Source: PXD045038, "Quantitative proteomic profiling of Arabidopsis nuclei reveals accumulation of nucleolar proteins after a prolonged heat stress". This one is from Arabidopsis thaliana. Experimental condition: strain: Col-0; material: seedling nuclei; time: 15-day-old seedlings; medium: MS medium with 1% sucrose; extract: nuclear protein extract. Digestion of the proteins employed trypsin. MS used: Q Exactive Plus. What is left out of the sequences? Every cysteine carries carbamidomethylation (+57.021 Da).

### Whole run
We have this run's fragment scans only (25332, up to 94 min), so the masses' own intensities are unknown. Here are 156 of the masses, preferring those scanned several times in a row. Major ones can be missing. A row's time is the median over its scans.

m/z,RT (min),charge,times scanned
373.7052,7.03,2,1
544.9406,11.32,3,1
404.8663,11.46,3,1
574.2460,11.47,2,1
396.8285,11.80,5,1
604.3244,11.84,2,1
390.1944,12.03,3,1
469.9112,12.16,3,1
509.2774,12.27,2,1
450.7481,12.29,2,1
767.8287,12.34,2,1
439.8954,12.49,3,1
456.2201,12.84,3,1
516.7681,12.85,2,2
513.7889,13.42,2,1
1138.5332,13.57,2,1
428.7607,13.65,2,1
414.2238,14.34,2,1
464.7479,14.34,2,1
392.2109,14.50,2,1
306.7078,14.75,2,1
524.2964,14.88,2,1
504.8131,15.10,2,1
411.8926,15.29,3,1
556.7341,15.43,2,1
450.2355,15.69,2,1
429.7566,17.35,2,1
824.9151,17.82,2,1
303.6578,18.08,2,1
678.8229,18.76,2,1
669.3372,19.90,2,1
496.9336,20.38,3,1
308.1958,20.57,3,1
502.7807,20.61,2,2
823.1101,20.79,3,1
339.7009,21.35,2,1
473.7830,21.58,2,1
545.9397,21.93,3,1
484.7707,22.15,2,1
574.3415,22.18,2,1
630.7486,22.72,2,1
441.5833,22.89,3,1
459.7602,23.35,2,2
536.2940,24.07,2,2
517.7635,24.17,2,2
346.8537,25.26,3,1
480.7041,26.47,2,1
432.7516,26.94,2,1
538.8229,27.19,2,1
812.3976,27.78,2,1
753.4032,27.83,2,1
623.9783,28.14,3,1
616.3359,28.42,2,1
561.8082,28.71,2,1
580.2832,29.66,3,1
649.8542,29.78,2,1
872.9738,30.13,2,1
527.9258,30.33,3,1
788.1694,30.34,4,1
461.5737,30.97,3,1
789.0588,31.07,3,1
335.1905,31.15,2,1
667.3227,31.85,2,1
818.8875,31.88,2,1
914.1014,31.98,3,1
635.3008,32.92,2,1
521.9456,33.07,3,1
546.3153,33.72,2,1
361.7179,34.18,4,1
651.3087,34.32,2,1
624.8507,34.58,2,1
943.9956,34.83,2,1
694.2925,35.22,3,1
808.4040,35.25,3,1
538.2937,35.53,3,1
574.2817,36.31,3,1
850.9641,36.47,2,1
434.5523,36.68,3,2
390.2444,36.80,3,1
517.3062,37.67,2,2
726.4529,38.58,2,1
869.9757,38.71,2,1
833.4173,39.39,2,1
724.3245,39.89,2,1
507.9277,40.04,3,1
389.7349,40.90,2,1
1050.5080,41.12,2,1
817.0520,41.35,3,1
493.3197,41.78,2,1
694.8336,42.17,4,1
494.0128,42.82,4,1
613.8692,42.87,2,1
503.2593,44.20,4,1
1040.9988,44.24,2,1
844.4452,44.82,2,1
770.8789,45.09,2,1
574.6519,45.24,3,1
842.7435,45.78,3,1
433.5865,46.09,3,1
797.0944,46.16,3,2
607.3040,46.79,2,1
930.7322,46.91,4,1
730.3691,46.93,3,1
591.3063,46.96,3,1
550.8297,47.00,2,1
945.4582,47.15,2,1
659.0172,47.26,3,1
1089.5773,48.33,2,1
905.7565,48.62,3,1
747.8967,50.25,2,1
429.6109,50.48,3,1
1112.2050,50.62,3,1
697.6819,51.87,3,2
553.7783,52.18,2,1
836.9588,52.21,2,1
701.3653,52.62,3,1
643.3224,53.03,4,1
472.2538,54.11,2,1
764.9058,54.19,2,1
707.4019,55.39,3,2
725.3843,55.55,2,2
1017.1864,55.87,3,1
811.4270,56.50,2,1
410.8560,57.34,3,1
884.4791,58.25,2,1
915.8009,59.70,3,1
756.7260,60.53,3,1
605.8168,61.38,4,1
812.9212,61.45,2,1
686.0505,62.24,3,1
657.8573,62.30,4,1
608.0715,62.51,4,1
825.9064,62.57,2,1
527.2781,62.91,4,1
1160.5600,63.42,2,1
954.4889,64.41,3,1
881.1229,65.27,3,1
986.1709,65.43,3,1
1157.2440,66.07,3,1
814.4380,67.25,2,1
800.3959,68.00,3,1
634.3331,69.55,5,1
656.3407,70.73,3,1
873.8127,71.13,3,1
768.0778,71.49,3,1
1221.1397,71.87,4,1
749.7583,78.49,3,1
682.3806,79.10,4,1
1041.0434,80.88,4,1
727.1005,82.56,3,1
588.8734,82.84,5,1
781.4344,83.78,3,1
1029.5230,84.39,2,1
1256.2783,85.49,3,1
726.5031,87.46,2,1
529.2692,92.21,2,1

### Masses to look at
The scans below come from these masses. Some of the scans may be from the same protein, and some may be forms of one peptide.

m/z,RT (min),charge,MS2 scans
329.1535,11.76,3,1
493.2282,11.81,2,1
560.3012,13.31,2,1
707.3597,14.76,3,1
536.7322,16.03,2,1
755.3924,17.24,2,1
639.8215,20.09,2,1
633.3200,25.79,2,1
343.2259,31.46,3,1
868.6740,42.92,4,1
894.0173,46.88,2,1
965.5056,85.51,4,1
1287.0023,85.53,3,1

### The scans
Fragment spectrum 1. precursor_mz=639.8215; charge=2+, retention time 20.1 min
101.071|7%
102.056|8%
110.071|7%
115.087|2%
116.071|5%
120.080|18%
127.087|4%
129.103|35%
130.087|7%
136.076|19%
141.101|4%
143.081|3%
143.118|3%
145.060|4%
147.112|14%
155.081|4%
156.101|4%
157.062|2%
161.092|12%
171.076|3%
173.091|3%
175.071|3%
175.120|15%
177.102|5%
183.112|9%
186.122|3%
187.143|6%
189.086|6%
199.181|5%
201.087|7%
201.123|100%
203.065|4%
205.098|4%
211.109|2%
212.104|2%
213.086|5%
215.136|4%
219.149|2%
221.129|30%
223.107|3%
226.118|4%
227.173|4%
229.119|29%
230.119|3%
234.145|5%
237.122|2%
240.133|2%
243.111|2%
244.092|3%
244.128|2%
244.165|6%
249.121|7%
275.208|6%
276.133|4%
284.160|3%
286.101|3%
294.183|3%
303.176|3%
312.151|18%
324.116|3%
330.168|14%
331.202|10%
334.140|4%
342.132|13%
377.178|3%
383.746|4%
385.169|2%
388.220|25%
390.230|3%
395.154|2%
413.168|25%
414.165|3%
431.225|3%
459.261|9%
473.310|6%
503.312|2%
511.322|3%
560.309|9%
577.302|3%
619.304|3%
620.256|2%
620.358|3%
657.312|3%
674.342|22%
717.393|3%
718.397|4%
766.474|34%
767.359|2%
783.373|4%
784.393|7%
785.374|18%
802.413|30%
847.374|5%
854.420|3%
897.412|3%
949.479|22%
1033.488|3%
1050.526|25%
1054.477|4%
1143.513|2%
Candidate sequences: {"DITFQNTAGPSK": "near certain, 99%"}
Annotated peaks:
  201.123 a2+
  129.103 y1-H2O+
  802.413 y8+
  229.119 b2+
  1050.526 y10+
  388.220 y4+
  949.479 y9+
  674.342 y7+
  785.374 y8-NH3+
  120.080 immonium F
  312.151 b3-H2O+
  147.112 y1+
  330.168 b3+
  331.202 y3+
  560.309 y6+
  459.261 y5+
  101.071 immonium Q
  784.393 y8-H2O+
  130.087 y1-NH3+
  234.145 y2+
  127.087 int. GP-CO
  276.133 int. FQ
  155.081 int. GP
  226.118 int. AGP
  1033.488 y10-NH3+
  657.312 y7-NH3+
  211.109 b2-H2O+
  243.111 int. QN

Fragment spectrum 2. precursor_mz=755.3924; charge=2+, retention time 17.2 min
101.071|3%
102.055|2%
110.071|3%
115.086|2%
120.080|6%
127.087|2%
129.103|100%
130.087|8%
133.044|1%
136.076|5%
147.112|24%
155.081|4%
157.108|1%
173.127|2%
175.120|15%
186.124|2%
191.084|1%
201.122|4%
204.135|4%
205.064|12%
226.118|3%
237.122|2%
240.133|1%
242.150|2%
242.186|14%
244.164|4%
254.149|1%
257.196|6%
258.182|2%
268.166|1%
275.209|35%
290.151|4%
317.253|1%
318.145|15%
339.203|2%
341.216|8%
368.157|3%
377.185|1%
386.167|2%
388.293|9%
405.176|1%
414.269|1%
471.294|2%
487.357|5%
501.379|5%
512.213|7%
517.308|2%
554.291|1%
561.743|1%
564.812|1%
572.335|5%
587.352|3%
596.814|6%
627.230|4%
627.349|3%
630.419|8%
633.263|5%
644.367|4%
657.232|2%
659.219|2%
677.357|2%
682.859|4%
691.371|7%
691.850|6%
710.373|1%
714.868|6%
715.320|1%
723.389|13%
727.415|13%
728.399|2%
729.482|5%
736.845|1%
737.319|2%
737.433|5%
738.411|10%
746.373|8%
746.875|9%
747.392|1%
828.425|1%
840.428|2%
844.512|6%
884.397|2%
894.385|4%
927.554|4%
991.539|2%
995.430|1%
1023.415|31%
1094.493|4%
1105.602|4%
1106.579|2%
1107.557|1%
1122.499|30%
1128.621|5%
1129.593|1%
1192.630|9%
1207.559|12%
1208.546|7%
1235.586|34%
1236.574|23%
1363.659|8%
Candidate sequences: {"SMREEGGFEVIKK": "near certain, 99%"}
Annotated peaks:
  129.103 y1-H2O+
  275.209 y2+
  1235.586 b11+
  1023.415 b9+
  1122.499 b10+
  147.112 y1+
  388.293 y3+
  746.875 p-NH3++
  130.087 y1-NH3+
  746.373 p-H2O++
  1363.659 b12+
  512.213 b9++
  257.196 y2-H2O+
  120.080 immonium F
  487.357 y4+
  633.263 b5+
  1094.493 a10+
  894.385 b8+
  258.182 y2-NH3+
  102.055 immonium E
  561.743 b10++
  191.084 a2+

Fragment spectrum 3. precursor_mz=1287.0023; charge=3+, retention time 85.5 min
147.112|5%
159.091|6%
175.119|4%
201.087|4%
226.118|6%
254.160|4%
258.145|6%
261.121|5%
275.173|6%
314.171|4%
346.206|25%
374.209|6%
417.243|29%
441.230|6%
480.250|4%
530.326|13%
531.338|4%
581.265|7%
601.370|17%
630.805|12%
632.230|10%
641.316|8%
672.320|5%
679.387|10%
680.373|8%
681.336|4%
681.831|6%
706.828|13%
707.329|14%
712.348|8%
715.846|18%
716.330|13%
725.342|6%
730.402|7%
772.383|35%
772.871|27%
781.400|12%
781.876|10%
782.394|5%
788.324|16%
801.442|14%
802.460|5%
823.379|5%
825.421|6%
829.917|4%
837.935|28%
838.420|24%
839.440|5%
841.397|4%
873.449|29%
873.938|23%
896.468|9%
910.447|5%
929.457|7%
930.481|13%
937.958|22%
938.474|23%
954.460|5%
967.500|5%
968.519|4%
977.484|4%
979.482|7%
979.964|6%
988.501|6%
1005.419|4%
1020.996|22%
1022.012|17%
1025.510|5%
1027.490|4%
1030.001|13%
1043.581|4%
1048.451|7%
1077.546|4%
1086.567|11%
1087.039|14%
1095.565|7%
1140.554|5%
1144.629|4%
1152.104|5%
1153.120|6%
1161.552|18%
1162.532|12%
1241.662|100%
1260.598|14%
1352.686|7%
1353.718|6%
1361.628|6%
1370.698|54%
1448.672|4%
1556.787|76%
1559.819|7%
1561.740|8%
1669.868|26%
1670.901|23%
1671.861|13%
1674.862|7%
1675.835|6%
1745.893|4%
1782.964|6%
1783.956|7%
Candidate sequences: {"RPASNM[Oxidation]DPYIVTSLLAETTLLWEPTLEAEALAAQK": "near certain, 99%"}
Annotated peaks:
  1241.662 y12+
  1556.787 y14+
  1370.698 y13+
  772.383 b14-H2O++
  417.243 y4+
  873.449 b16++
  837.935 b15++
  772.871 b14-NH3++
  1669.868 y15+
  346.206 y3+
  937.958 b17++
  715.846 b13-H2O++
  1161.552 b10+
  601.370 y6+
  788.324 b7+
  1260.598 b11+
  1087.039 b20-NH3++
  801.442 y8+
  1030.001 b19-H2O++
  530.326 y5+
  716.330 b13-NH3++
  930.481 y9+
  630.805 b11++
  781.400 b14++
  1086.567 b20-H2O++
  632.230 int. PASNM[Oxidation]D
  1561.740 b14+
  1048.451 b9+
  581.265 b10++
  979.482 b18-H2O++
  1352.686 y13-H2O+
  1095.565 b20++
  730.402 y7+
  1674.862 b15+
  1783.956 y16+ 13C
  929.457 b17-NH3++
  441.230 int. EPTL
  258.145 y2-NH3+
  275.173 y2+
  1361.628 b12+
  159.091 immonium W
  979.964 b18-NH3++
  988.501 b18++
  1782.964 y16+
  1152.104 b21++
  672.320 b12-H2O++
  261.121 int. PY
  147.112 y1+
  1745.893 b16+
  201.087 int. AE
  1144.629 y11+
  1448.672 b13+
  314.171 int. LAE
  1043.581 y10+
  681.336 b12++
  254.160 b2+

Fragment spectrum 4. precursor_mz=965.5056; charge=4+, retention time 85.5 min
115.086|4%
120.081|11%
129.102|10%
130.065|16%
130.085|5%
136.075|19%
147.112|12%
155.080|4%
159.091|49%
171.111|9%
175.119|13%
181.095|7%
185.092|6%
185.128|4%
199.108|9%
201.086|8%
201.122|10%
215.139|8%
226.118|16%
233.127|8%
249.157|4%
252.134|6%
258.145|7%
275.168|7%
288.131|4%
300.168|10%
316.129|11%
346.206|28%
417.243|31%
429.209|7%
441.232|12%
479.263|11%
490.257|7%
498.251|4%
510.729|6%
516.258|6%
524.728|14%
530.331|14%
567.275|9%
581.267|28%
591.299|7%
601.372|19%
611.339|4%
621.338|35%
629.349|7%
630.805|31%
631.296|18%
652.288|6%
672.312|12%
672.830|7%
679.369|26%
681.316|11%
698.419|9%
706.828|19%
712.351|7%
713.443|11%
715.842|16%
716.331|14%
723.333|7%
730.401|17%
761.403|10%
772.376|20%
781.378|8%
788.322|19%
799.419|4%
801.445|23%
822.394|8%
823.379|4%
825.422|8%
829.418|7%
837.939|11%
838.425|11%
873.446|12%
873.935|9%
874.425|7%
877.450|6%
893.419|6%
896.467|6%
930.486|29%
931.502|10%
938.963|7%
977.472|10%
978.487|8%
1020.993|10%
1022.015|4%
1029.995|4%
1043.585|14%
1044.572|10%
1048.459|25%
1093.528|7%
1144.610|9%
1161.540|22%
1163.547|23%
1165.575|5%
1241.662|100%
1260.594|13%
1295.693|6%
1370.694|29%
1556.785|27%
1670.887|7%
The same neutral mass as scan 3, at another charge and at about the same time. Recurring here: scan 3's y7+, y8+, y9+, y10+, y11+, y12+, y13+ and y14+.
Candidate sequences: {"RPASNM[Oxidation]DPYIVTSLLAETTLLWEPTLEAEALAAQK": "near certain, 99%"}
Annotated peaks:
  1241.662 y12+
  159.091 immonium W
  621.338 y12++
  630.805 b11++
  417.243 y4+
  1370.694 y13+
  930.486 y9+
  581.267 b10++
  346.206 y3+
  1556.785 y14+
  1048.459 b9+
  801.445 y8+
  1161.540 b10+
  772.376 b14-H2O++
  601.372 y6+
  136.075 immonium Y
  788.322 b7+
  730.401 y7+
  715.842 b13-H2O++
  530.331 y5+
  716.331 b13-NH3++
  1043.585 y10+
  524.728 b9++
  1260.594 b11+
  147.112 y1+
  873.446 b16++
  672.312 b12-H2O++
  441.232 int. EPTL
  681.316 b12++
  316.129 int. WE
  837.939 b15++
  129.102 y1-H2O+
  300.168 int. LW
  201.122 int. VT
  171.111 int. PT-CO
  1144.610 y11+
  199.108 int. PT
  215.139 int. TL
  201.086 int. AE
  781.378 b14++
  275.168 y2+
  258.145 y2-NH3+
  672.830 b12-NH3++
  829.418 b15-NH3++
  181.095 int. PT-H2O
  429.209 int. LWE
  130.085 y1-NH3+
  1029.995 b19-H2O++
  288.131 int. WE-CO
  185.128 int. LA

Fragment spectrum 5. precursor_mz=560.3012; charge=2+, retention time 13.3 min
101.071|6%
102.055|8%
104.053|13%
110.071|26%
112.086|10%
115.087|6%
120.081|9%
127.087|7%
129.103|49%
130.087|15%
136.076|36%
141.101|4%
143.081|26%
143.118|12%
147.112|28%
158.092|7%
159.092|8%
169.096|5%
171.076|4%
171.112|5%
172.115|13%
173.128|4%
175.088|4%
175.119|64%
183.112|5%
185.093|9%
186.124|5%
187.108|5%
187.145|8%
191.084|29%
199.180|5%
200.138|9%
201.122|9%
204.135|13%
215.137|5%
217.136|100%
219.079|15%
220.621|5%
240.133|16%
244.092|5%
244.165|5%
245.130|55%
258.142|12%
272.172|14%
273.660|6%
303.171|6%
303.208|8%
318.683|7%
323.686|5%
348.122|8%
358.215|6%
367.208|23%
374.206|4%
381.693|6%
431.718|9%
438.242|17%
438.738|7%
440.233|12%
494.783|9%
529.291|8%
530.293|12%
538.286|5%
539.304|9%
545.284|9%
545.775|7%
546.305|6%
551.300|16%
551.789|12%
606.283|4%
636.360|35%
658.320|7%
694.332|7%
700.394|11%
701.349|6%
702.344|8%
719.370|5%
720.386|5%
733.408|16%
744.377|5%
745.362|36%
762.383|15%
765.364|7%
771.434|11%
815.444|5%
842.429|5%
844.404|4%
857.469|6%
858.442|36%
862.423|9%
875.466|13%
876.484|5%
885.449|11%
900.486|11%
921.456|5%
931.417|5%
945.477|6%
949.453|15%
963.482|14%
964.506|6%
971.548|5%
Candidate sequences: {"MIISETNRR": "very likely, 90%"}
Annotated peaks:
  217.136 a2+
  175.119 y1+
  245.130 b2+
  745.362 y6-NH3+
  858.442 y7-NH3+
  438.242 y7++
  551.300 p-H2O++
  762.383 y6+
  875.466 y7+
  104.053 immonium M
  551.789 p-NH3++
  112.086 immonium R-NH3
  494.783 y8++
  529.291 y4-NH3+
  102.055 immonium E
  158.092 y1-NH3+
  658.320 y5-NH3+
  273.660 y4++
  857.469 y7-H2O+
  358.215 b3+
  381.693 y6++
  546.305 y4+
  945.477 b8+
  744.377 y6-H2O+

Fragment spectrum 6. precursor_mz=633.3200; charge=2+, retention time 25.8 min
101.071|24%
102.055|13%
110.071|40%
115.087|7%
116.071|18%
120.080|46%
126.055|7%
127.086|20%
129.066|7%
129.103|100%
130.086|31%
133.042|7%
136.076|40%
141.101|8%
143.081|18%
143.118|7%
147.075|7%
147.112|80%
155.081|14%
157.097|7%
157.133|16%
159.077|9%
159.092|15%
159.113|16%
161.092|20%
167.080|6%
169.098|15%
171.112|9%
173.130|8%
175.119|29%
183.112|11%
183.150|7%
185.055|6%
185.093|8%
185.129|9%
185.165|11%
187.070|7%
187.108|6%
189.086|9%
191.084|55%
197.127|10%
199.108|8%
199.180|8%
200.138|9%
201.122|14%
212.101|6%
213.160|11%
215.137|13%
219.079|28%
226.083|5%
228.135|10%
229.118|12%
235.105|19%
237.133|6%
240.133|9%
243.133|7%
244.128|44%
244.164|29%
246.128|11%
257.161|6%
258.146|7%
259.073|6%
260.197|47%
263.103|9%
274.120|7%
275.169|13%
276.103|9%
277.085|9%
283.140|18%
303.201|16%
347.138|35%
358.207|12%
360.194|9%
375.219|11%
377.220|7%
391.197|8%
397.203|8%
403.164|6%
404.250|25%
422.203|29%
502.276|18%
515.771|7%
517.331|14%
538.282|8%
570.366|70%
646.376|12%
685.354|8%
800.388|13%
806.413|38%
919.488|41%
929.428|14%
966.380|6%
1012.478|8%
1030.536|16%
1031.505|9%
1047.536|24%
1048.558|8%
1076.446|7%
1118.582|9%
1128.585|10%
Candidate sequences: {"M[Oxidation]AQLCELTGVK": "near certain, 99%"}
Annotated peaks:
  129.103 y1-H2O+
  147.112 y1+
  191.084 a2+
  919.488 y8+
  806.413 y7+
  347.138 b3+
  130.086 y1-NH3+
  219.079 b2+
  404.250 y4+
  101.071 immonium Q
  1047.536 y9+
  283.140 b3-CH4SO+
  1030.536 y9-NH3+
  303.201 y3+
  155.081 b2-CH4SO+
  517.331 y5+
  102.055 immonium E
  646.376 y6+
  240.133 int. TGV-H2O
  1118.582 y10+
  133.042 immonium C(cam)
  515.771 y9-NH3++
  258.146 int. TGV
  403.164 int. LCE

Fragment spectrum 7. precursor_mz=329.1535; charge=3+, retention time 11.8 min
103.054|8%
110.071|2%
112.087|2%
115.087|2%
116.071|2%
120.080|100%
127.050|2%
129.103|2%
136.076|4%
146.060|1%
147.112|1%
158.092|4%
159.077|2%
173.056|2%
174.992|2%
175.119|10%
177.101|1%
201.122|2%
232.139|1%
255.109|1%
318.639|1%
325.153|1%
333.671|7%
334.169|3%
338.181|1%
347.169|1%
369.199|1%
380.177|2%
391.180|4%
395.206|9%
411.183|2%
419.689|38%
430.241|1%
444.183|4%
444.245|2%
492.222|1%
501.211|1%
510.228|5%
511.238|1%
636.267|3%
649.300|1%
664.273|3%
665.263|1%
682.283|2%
Candidate sequences: {"FGDRDGYR": "near certain, 99%"}
Annotated peaks:
  120.080 immonium F
  419.689 y7++
  175.119 y1+
  395.206 y3+
  333.671 y5++
  510.228 y4+
  136.076 immonium Y
  158.092 y1-NH3+
  444.183 int. GDRD
  391.180 y6++
  411.183 y7-NH3++
  112.087 immonium R-NH3
  173.056 int. GD
  649.300 y5-NH3+
  492.222 y4-H2O+
  338.181 y2+
  325.153 y5-NH3++
  177.101 a2+

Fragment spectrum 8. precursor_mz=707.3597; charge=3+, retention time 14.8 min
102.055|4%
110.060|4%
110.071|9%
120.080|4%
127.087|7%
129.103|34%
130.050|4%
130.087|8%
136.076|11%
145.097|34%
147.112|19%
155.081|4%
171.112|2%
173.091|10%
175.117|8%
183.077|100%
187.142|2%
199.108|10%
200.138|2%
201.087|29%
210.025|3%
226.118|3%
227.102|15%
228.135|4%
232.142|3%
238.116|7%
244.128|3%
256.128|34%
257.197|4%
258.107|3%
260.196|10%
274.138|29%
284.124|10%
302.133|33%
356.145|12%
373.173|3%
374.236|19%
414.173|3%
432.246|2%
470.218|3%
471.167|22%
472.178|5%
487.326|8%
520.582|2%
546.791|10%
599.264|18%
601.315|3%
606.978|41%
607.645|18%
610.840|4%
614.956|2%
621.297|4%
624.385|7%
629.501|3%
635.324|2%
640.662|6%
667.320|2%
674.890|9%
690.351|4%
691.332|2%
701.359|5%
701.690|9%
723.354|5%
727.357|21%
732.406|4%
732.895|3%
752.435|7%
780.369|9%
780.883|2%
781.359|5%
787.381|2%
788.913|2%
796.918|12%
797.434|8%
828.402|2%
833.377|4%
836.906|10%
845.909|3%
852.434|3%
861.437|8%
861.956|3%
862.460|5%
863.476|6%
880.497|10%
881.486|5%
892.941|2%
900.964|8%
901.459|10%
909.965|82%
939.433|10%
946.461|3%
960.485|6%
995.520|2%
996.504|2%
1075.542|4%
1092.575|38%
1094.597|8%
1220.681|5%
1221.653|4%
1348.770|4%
Candidate sequences: {"[Acetyl]-SATPEEDKKPDQGAHINLK": "near certain, 99%"}
Annotated peaks:
  183.077 b2-H2O+
  909.965 y16++
  606.978 y16+++
  1092.575 y10+
  129.103 y1-H2O+
  302.133 b3+
  274.138 a3+
  201.087 b2+
  471.167 int. PEED
  727.357 int. PEEDKK
  147.112 y1+
  374.236 y3+
  599.264 int. PEEDK
  227.102 int. PE
  356.145 int. PEE
  796.918 y14++
  546.791 y10++
  199.108 int. TP
  173.091 a2+
  901.459 y16-NH3++
  260.196 y2+
  284.124 b3-H2O+
  880.497 y8+
  674.890 y12++
  701.690 p-NH3+++
  110.071 immonium H
  861.437 y15++
  130.087 y1-NH3+
  900.964 y16-H2O++
  487.326 y4+
  752.435 y7+
  624.385 y5+
  640.662 y17+++
  960.485 y17++
  863.476 y8-NH3+
  701.359 p-H2O+++
  1220.681 y11+
  257.197 int. KK
  130.050 b1+
  1348.770 y12+
  102.055 a1+
  732.406 y13++
  228.135 int. IN
  610.840 y11++
  1075.542 y10-NH3+
  852.434 y15-H2O++
  244.128 int. DK
  373.173 int. EDK
  995.520 y9+
  171.112 int. TP-CO
  200.138 int. IN-CO
  432.246 y8-NH3++

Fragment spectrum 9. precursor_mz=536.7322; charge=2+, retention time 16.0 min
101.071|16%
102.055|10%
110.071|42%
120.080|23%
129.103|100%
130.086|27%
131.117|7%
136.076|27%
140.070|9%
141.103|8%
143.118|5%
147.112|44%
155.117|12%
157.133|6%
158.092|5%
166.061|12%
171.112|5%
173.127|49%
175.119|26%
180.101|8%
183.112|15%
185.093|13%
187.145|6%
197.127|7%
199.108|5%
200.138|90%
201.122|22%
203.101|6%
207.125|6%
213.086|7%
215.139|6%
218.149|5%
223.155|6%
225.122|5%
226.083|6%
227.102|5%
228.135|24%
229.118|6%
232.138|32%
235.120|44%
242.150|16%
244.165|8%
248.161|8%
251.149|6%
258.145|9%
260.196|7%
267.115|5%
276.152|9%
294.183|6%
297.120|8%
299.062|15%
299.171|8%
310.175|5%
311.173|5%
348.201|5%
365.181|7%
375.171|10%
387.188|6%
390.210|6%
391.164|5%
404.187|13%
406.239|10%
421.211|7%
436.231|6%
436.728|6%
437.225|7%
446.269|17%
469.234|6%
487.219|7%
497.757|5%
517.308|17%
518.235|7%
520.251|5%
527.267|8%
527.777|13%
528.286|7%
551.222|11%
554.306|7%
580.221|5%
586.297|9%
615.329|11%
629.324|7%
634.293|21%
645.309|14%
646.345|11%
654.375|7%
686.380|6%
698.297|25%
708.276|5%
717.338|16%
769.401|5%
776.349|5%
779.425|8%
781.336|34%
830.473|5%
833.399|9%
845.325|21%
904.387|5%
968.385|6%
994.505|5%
Candidate sequences: {"NIM[Oxidation]FM[Oxidation]GDGR": "near certain, 99%"}
Annotated peaks:
  200.138 a2+
  232.138 y2+
  175.119 y1+
  698.297 y6+
  228.135 b2+
  120.080 immonium F
  634.293 y6-CH4SO+
  845.325 y7+
  404.187 y4+
  551.222 y5+
  375.171 b3+
  311.173 b3-CH4SO+
  158.092 y1-NH3+
  267.115 y5-H2O++
  708.276 b6-H2O+

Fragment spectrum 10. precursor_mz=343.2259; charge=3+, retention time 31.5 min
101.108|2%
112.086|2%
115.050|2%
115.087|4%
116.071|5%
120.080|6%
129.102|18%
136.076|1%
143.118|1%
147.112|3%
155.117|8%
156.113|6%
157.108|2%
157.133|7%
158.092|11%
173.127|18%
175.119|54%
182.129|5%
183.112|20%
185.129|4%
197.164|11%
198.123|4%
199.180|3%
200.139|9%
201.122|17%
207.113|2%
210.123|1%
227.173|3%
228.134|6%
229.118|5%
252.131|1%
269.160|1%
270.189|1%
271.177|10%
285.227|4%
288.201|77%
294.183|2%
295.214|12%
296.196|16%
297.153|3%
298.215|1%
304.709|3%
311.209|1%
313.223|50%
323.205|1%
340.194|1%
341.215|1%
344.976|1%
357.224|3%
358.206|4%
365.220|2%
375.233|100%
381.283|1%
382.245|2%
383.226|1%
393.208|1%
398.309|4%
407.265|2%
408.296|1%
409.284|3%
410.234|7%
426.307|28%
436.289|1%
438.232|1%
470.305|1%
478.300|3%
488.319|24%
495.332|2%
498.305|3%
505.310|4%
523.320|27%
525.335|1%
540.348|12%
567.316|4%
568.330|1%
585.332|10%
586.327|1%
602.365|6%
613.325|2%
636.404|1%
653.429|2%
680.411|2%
Candidate sequences: {"KAILNLSLR": "near certain, 99%"}
Annotated peaks:
  375.233 y3+
  288.201 y2+
  175.119 y1+
  313.223 b3+
  426.307 b4+
  523.320 b5-NH3+
  488.319 y4+
  183.112 b2-NH3+
  173.127 int. LS-CO
  201.122 int. LS
  296.196 b3-NH3+
  295.214 b3-H2O+
  540.348 b5+
  158.092 y1-NH3+
  585.332 y5-NH3+
  271.177 y2-NH3+
  200.139 b2+
  157.133 int. AI-CO
  602.365 y5+
  228.134 int. LN
  182.129 b2-H2O+
  285.227 a3+
  358.206 y3-NH3+
  185.129 int. AI
  398.309 a4+
  409.284 b4-NH3+
  199.180 int. IL-CO
  357.224 y3-H2O+
  227.173 int. IL
  112.086 immonium R-NH3
  101.108 a1+
  653.429 b6+
  157.108 y1-H2O+
  470.305 y4-H2O+
  636.404 b6-NH3+
  270.189 y2-H2O+
  408.296 b4-H2O+

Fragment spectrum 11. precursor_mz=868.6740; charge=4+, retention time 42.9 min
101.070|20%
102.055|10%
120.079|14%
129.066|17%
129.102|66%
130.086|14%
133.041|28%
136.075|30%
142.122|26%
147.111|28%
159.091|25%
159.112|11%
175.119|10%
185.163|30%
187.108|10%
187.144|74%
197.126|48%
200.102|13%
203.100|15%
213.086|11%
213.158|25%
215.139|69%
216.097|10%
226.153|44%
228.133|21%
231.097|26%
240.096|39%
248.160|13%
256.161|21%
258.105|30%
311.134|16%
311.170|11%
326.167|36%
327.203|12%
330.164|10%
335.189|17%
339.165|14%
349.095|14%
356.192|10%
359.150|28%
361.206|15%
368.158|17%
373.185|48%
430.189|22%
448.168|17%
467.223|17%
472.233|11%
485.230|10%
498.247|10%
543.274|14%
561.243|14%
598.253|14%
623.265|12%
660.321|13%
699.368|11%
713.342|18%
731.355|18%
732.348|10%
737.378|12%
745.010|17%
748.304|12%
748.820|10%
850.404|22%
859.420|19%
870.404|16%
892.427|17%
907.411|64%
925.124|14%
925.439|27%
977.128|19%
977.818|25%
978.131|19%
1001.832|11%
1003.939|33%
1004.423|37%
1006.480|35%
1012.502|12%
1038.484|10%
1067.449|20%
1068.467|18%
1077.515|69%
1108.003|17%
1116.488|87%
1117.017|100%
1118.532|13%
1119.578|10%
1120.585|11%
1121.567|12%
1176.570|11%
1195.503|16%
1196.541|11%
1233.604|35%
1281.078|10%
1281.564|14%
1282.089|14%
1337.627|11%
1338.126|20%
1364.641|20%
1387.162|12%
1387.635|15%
Candidate sequences: {"ITEQAGVVLTLDPKPIEGDWNGAGCHTNYSTK": "very likely, 90%"}
Annotated peaks:
  1116.488 y20++
  187.144 a2+
  215.139 b2+
  129.102 y1-H2O+
  197.126 b2-H2O+
  326.167 b3-H2O+
  1003.939 y18++
  136.075 immonium Y
  147.111 y1+
  133.041 immonium C(cam)
  159.091 immonium W
  850.404 y7+
  430.189 int. TEQA
  228.133 int. AGV
  1067.449 y9+
  1338.126 y24++ 13C
  101.070 immonium Q
  977.128 y27+++
  713.342 y6+
  335.189 y3+
  1108.003 y20-NH3++
  1195.503 y11+
  598.253 y11++
  543.274 b5+
  130.086 y1-NH3+
  925.124 y25+++
  561.243 y10-NH3++
  248.160 y2+
  327.203 int. AGVV
  748.304 y13++
  1387.162 y25++
  472.233 b4+
  699.368 b7+
  1337.627 y24++
  1281.078 y23++
  102.055 immonium E
  498.247 y4+
  356.192 int. QAGV
  330.164 int. TLD

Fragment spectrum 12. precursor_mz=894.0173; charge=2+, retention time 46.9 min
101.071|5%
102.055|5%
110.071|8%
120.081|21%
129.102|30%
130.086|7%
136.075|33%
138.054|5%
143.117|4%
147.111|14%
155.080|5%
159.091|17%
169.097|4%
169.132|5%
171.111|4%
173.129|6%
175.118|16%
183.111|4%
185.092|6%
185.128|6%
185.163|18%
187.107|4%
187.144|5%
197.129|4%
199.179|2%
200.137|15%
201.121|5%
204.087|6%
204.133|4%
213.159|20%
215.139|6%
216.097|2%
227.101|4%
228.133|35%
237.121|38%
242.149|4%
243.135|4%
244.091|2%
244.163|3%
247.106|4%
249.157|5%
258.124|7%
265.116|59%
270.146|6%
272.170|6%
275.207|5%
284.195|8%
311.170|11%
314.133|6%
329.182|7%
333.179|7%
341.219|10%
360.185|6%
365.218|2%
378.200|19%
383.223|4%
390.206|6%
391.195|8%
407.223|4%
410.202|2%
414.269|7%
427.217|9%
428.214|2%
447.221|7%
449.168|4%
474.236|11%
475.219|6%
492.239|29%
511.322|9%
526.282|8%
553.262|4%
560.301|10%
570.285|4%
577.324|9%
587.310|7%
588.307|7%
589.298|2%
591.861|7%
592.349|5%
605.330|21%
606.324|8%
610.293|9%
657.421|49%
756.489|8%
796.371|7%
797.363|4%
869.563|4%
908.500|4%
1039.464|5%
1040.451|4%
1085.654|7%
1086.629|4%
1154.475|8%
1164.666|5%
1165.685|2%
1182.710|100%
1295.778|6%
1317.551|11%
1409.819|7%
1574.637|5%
Candidate sequences: {"TYLNLPSEIVPATLKK": "near certain, 99%"}
Annotated peaks:
  1182.710 y11+
  265.116 b2+
  657.421 y6+
  237.121 a2+
  228.133 int. LN
  136.075 immonium Y
  129.102 y1-H2O+
  492.239 b4+
  605.330 b5+
  213.159 int. IV
  378.200 b3+
  185.163 int. IV-CO
  200.137 int. LN-CO
  147.111 y1+
  474.236 b4-H2O+
  341.219 int. LNL
  427.217 int. LPSE
  511.322 int. PATLK
  526.282 int. PSEIV
  756.489 y7+
  391.195 int. YLN
  591.861 y11++
  588.307 b5-NH3+
  414.269 int. ATLK
  1409.819 y13+
  130.086 y1-NH3+
  1085.654 y10+
  587.310 b5-H2O+
  360.185 b3-H2O+
  475.219 b4-NH3+
  215.139 int. TL
  1295.778 y12+
  314.133 int. PSE
  185.092 int. PS
  169.132 int. VP-CO
  275.207 y2+
  187.144 int. TL-CO
  102.055 immonium E
  869.563 y8+
  197.129 int. VP
  383.223 int. PATL
  169.097 int. PA
  247.106 b2-H2O+
  1165.685 y11-NH3+

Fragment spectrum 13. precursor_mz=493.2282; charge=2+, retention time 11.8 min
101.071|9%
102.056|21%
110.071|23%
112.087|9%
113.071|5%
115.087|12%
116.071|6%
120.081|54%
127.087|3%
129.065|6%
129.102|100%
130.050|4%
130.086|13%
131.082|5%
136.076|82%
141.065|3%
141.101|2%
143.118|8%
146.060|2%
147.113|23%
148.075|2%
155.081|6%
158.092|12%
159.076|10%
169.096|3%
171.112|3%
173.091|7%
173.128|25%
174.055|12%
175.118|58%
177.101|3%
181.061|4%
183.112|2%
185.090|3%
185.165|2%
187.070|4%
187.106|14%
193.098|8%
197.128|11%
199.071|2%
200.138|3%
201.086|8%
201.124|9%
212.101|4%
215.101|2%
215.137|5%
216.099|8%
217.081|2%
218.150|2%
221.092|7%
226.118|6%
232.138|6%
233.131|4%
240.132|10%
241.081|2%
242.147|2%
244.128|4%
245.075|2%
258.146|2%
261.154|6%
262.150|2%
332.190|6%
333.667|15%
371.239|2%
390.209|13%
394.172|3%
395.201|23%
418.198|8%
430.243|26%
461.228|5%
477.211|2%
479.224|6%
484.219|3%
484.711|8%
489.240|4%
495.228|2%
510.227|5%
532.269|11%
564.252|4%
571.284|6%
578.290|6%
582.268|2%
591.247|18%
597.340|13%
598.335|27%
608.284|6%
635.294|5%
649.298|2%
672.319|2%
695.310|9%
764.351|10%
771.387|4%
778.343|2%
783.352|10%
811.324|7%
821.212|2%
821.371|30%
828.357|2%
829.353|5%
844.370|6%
The same neutral mass as scan 7, in a different charge state and at about the same time. Shared peaks include that scan's y1+, y3+, y4+ and y5++.
Candidate sequences: {"FGDRDGYR": "very likely, 90%"}
Annotated peaks:
  136.076 immonium Y
  175.118 y1+
  120.081 immonium F
  395.201 y3+
  591.247 b5+
  333.667 y5++
  158.092 y1-NH3+
  112.087 immonium R-NH3
  484.711 p-NH3++
  811.324 b7+
  510.227 y4+
  484.219 p-H2O++
  177.101 a2+
  649.298 y5-NH3+

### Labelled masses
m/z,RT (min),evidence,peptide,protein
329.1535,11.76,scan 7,FGDRDGYR,RPS10B (or a close relative)
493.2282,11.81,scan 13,FGDRDGYR,RPS10B (or a close relative)
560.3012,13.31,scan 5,MIISETNRR,RPS10B
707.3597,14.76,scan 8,[Acetyl]-SATPEEDKKPDQGAHINLK,SUMO2
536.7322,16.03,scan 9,NIM[Oxidation]FM[Oxidation]GDGR,PME3
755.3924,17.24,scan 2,SMREEGGFEVIKK,GLN2
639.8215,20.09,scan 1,DITFQNTAGPSK,PME3 (or a close relative)
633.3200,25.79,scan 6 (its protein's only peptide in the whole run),M[Oxidation]AQLCELTGVK,hypothetical protein (A0A7G2EEC1) (rests on one peptide)
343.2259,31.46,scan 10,KAILNLSLR,GLN2
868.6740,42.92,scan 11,ITEQAGVVLTLDPKPIEGDWNGAGCHTNYSTK,GLN2
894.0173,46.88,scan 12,TYLNLPSEIVPATLKK,RPS10B
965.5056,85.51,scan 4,RPASNM[Oxidation]DPYIVTSLLAETTLLWEPTLEAEALAAQK,GLN2
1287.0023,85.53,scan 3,RPASNM[Oxidation]DPYIVTSLLAETTLLWEPTLEAEALAAQK,GLN2

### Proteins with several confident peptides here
- Scans 1 and 9: 2 peptides of Pectinesterase/pectinesterase inhibitor 3 (PME3, O49006). These scans cover residues 331-339 and 373-384 of its 592 residues. 1 of the peptides could also come from a close relative.
- Scans 2, 3, 4, 10 and 11: 4 peptides of Glutamine synthetase, chloroplastic/mitochondrial (GLN2, Q43127). These scans cover residues 282-334 and 391-425 of its 430 residues.
- Scans 5, 7, 12 and 13: 3 peptides of Small ribosomal subunit protein eS10y (RPS10B, Q9FFS8). These scans cover residues 1-9, 79-94 and 122-129 of its 180 residues. 1 of the peptides could also come from a close relative.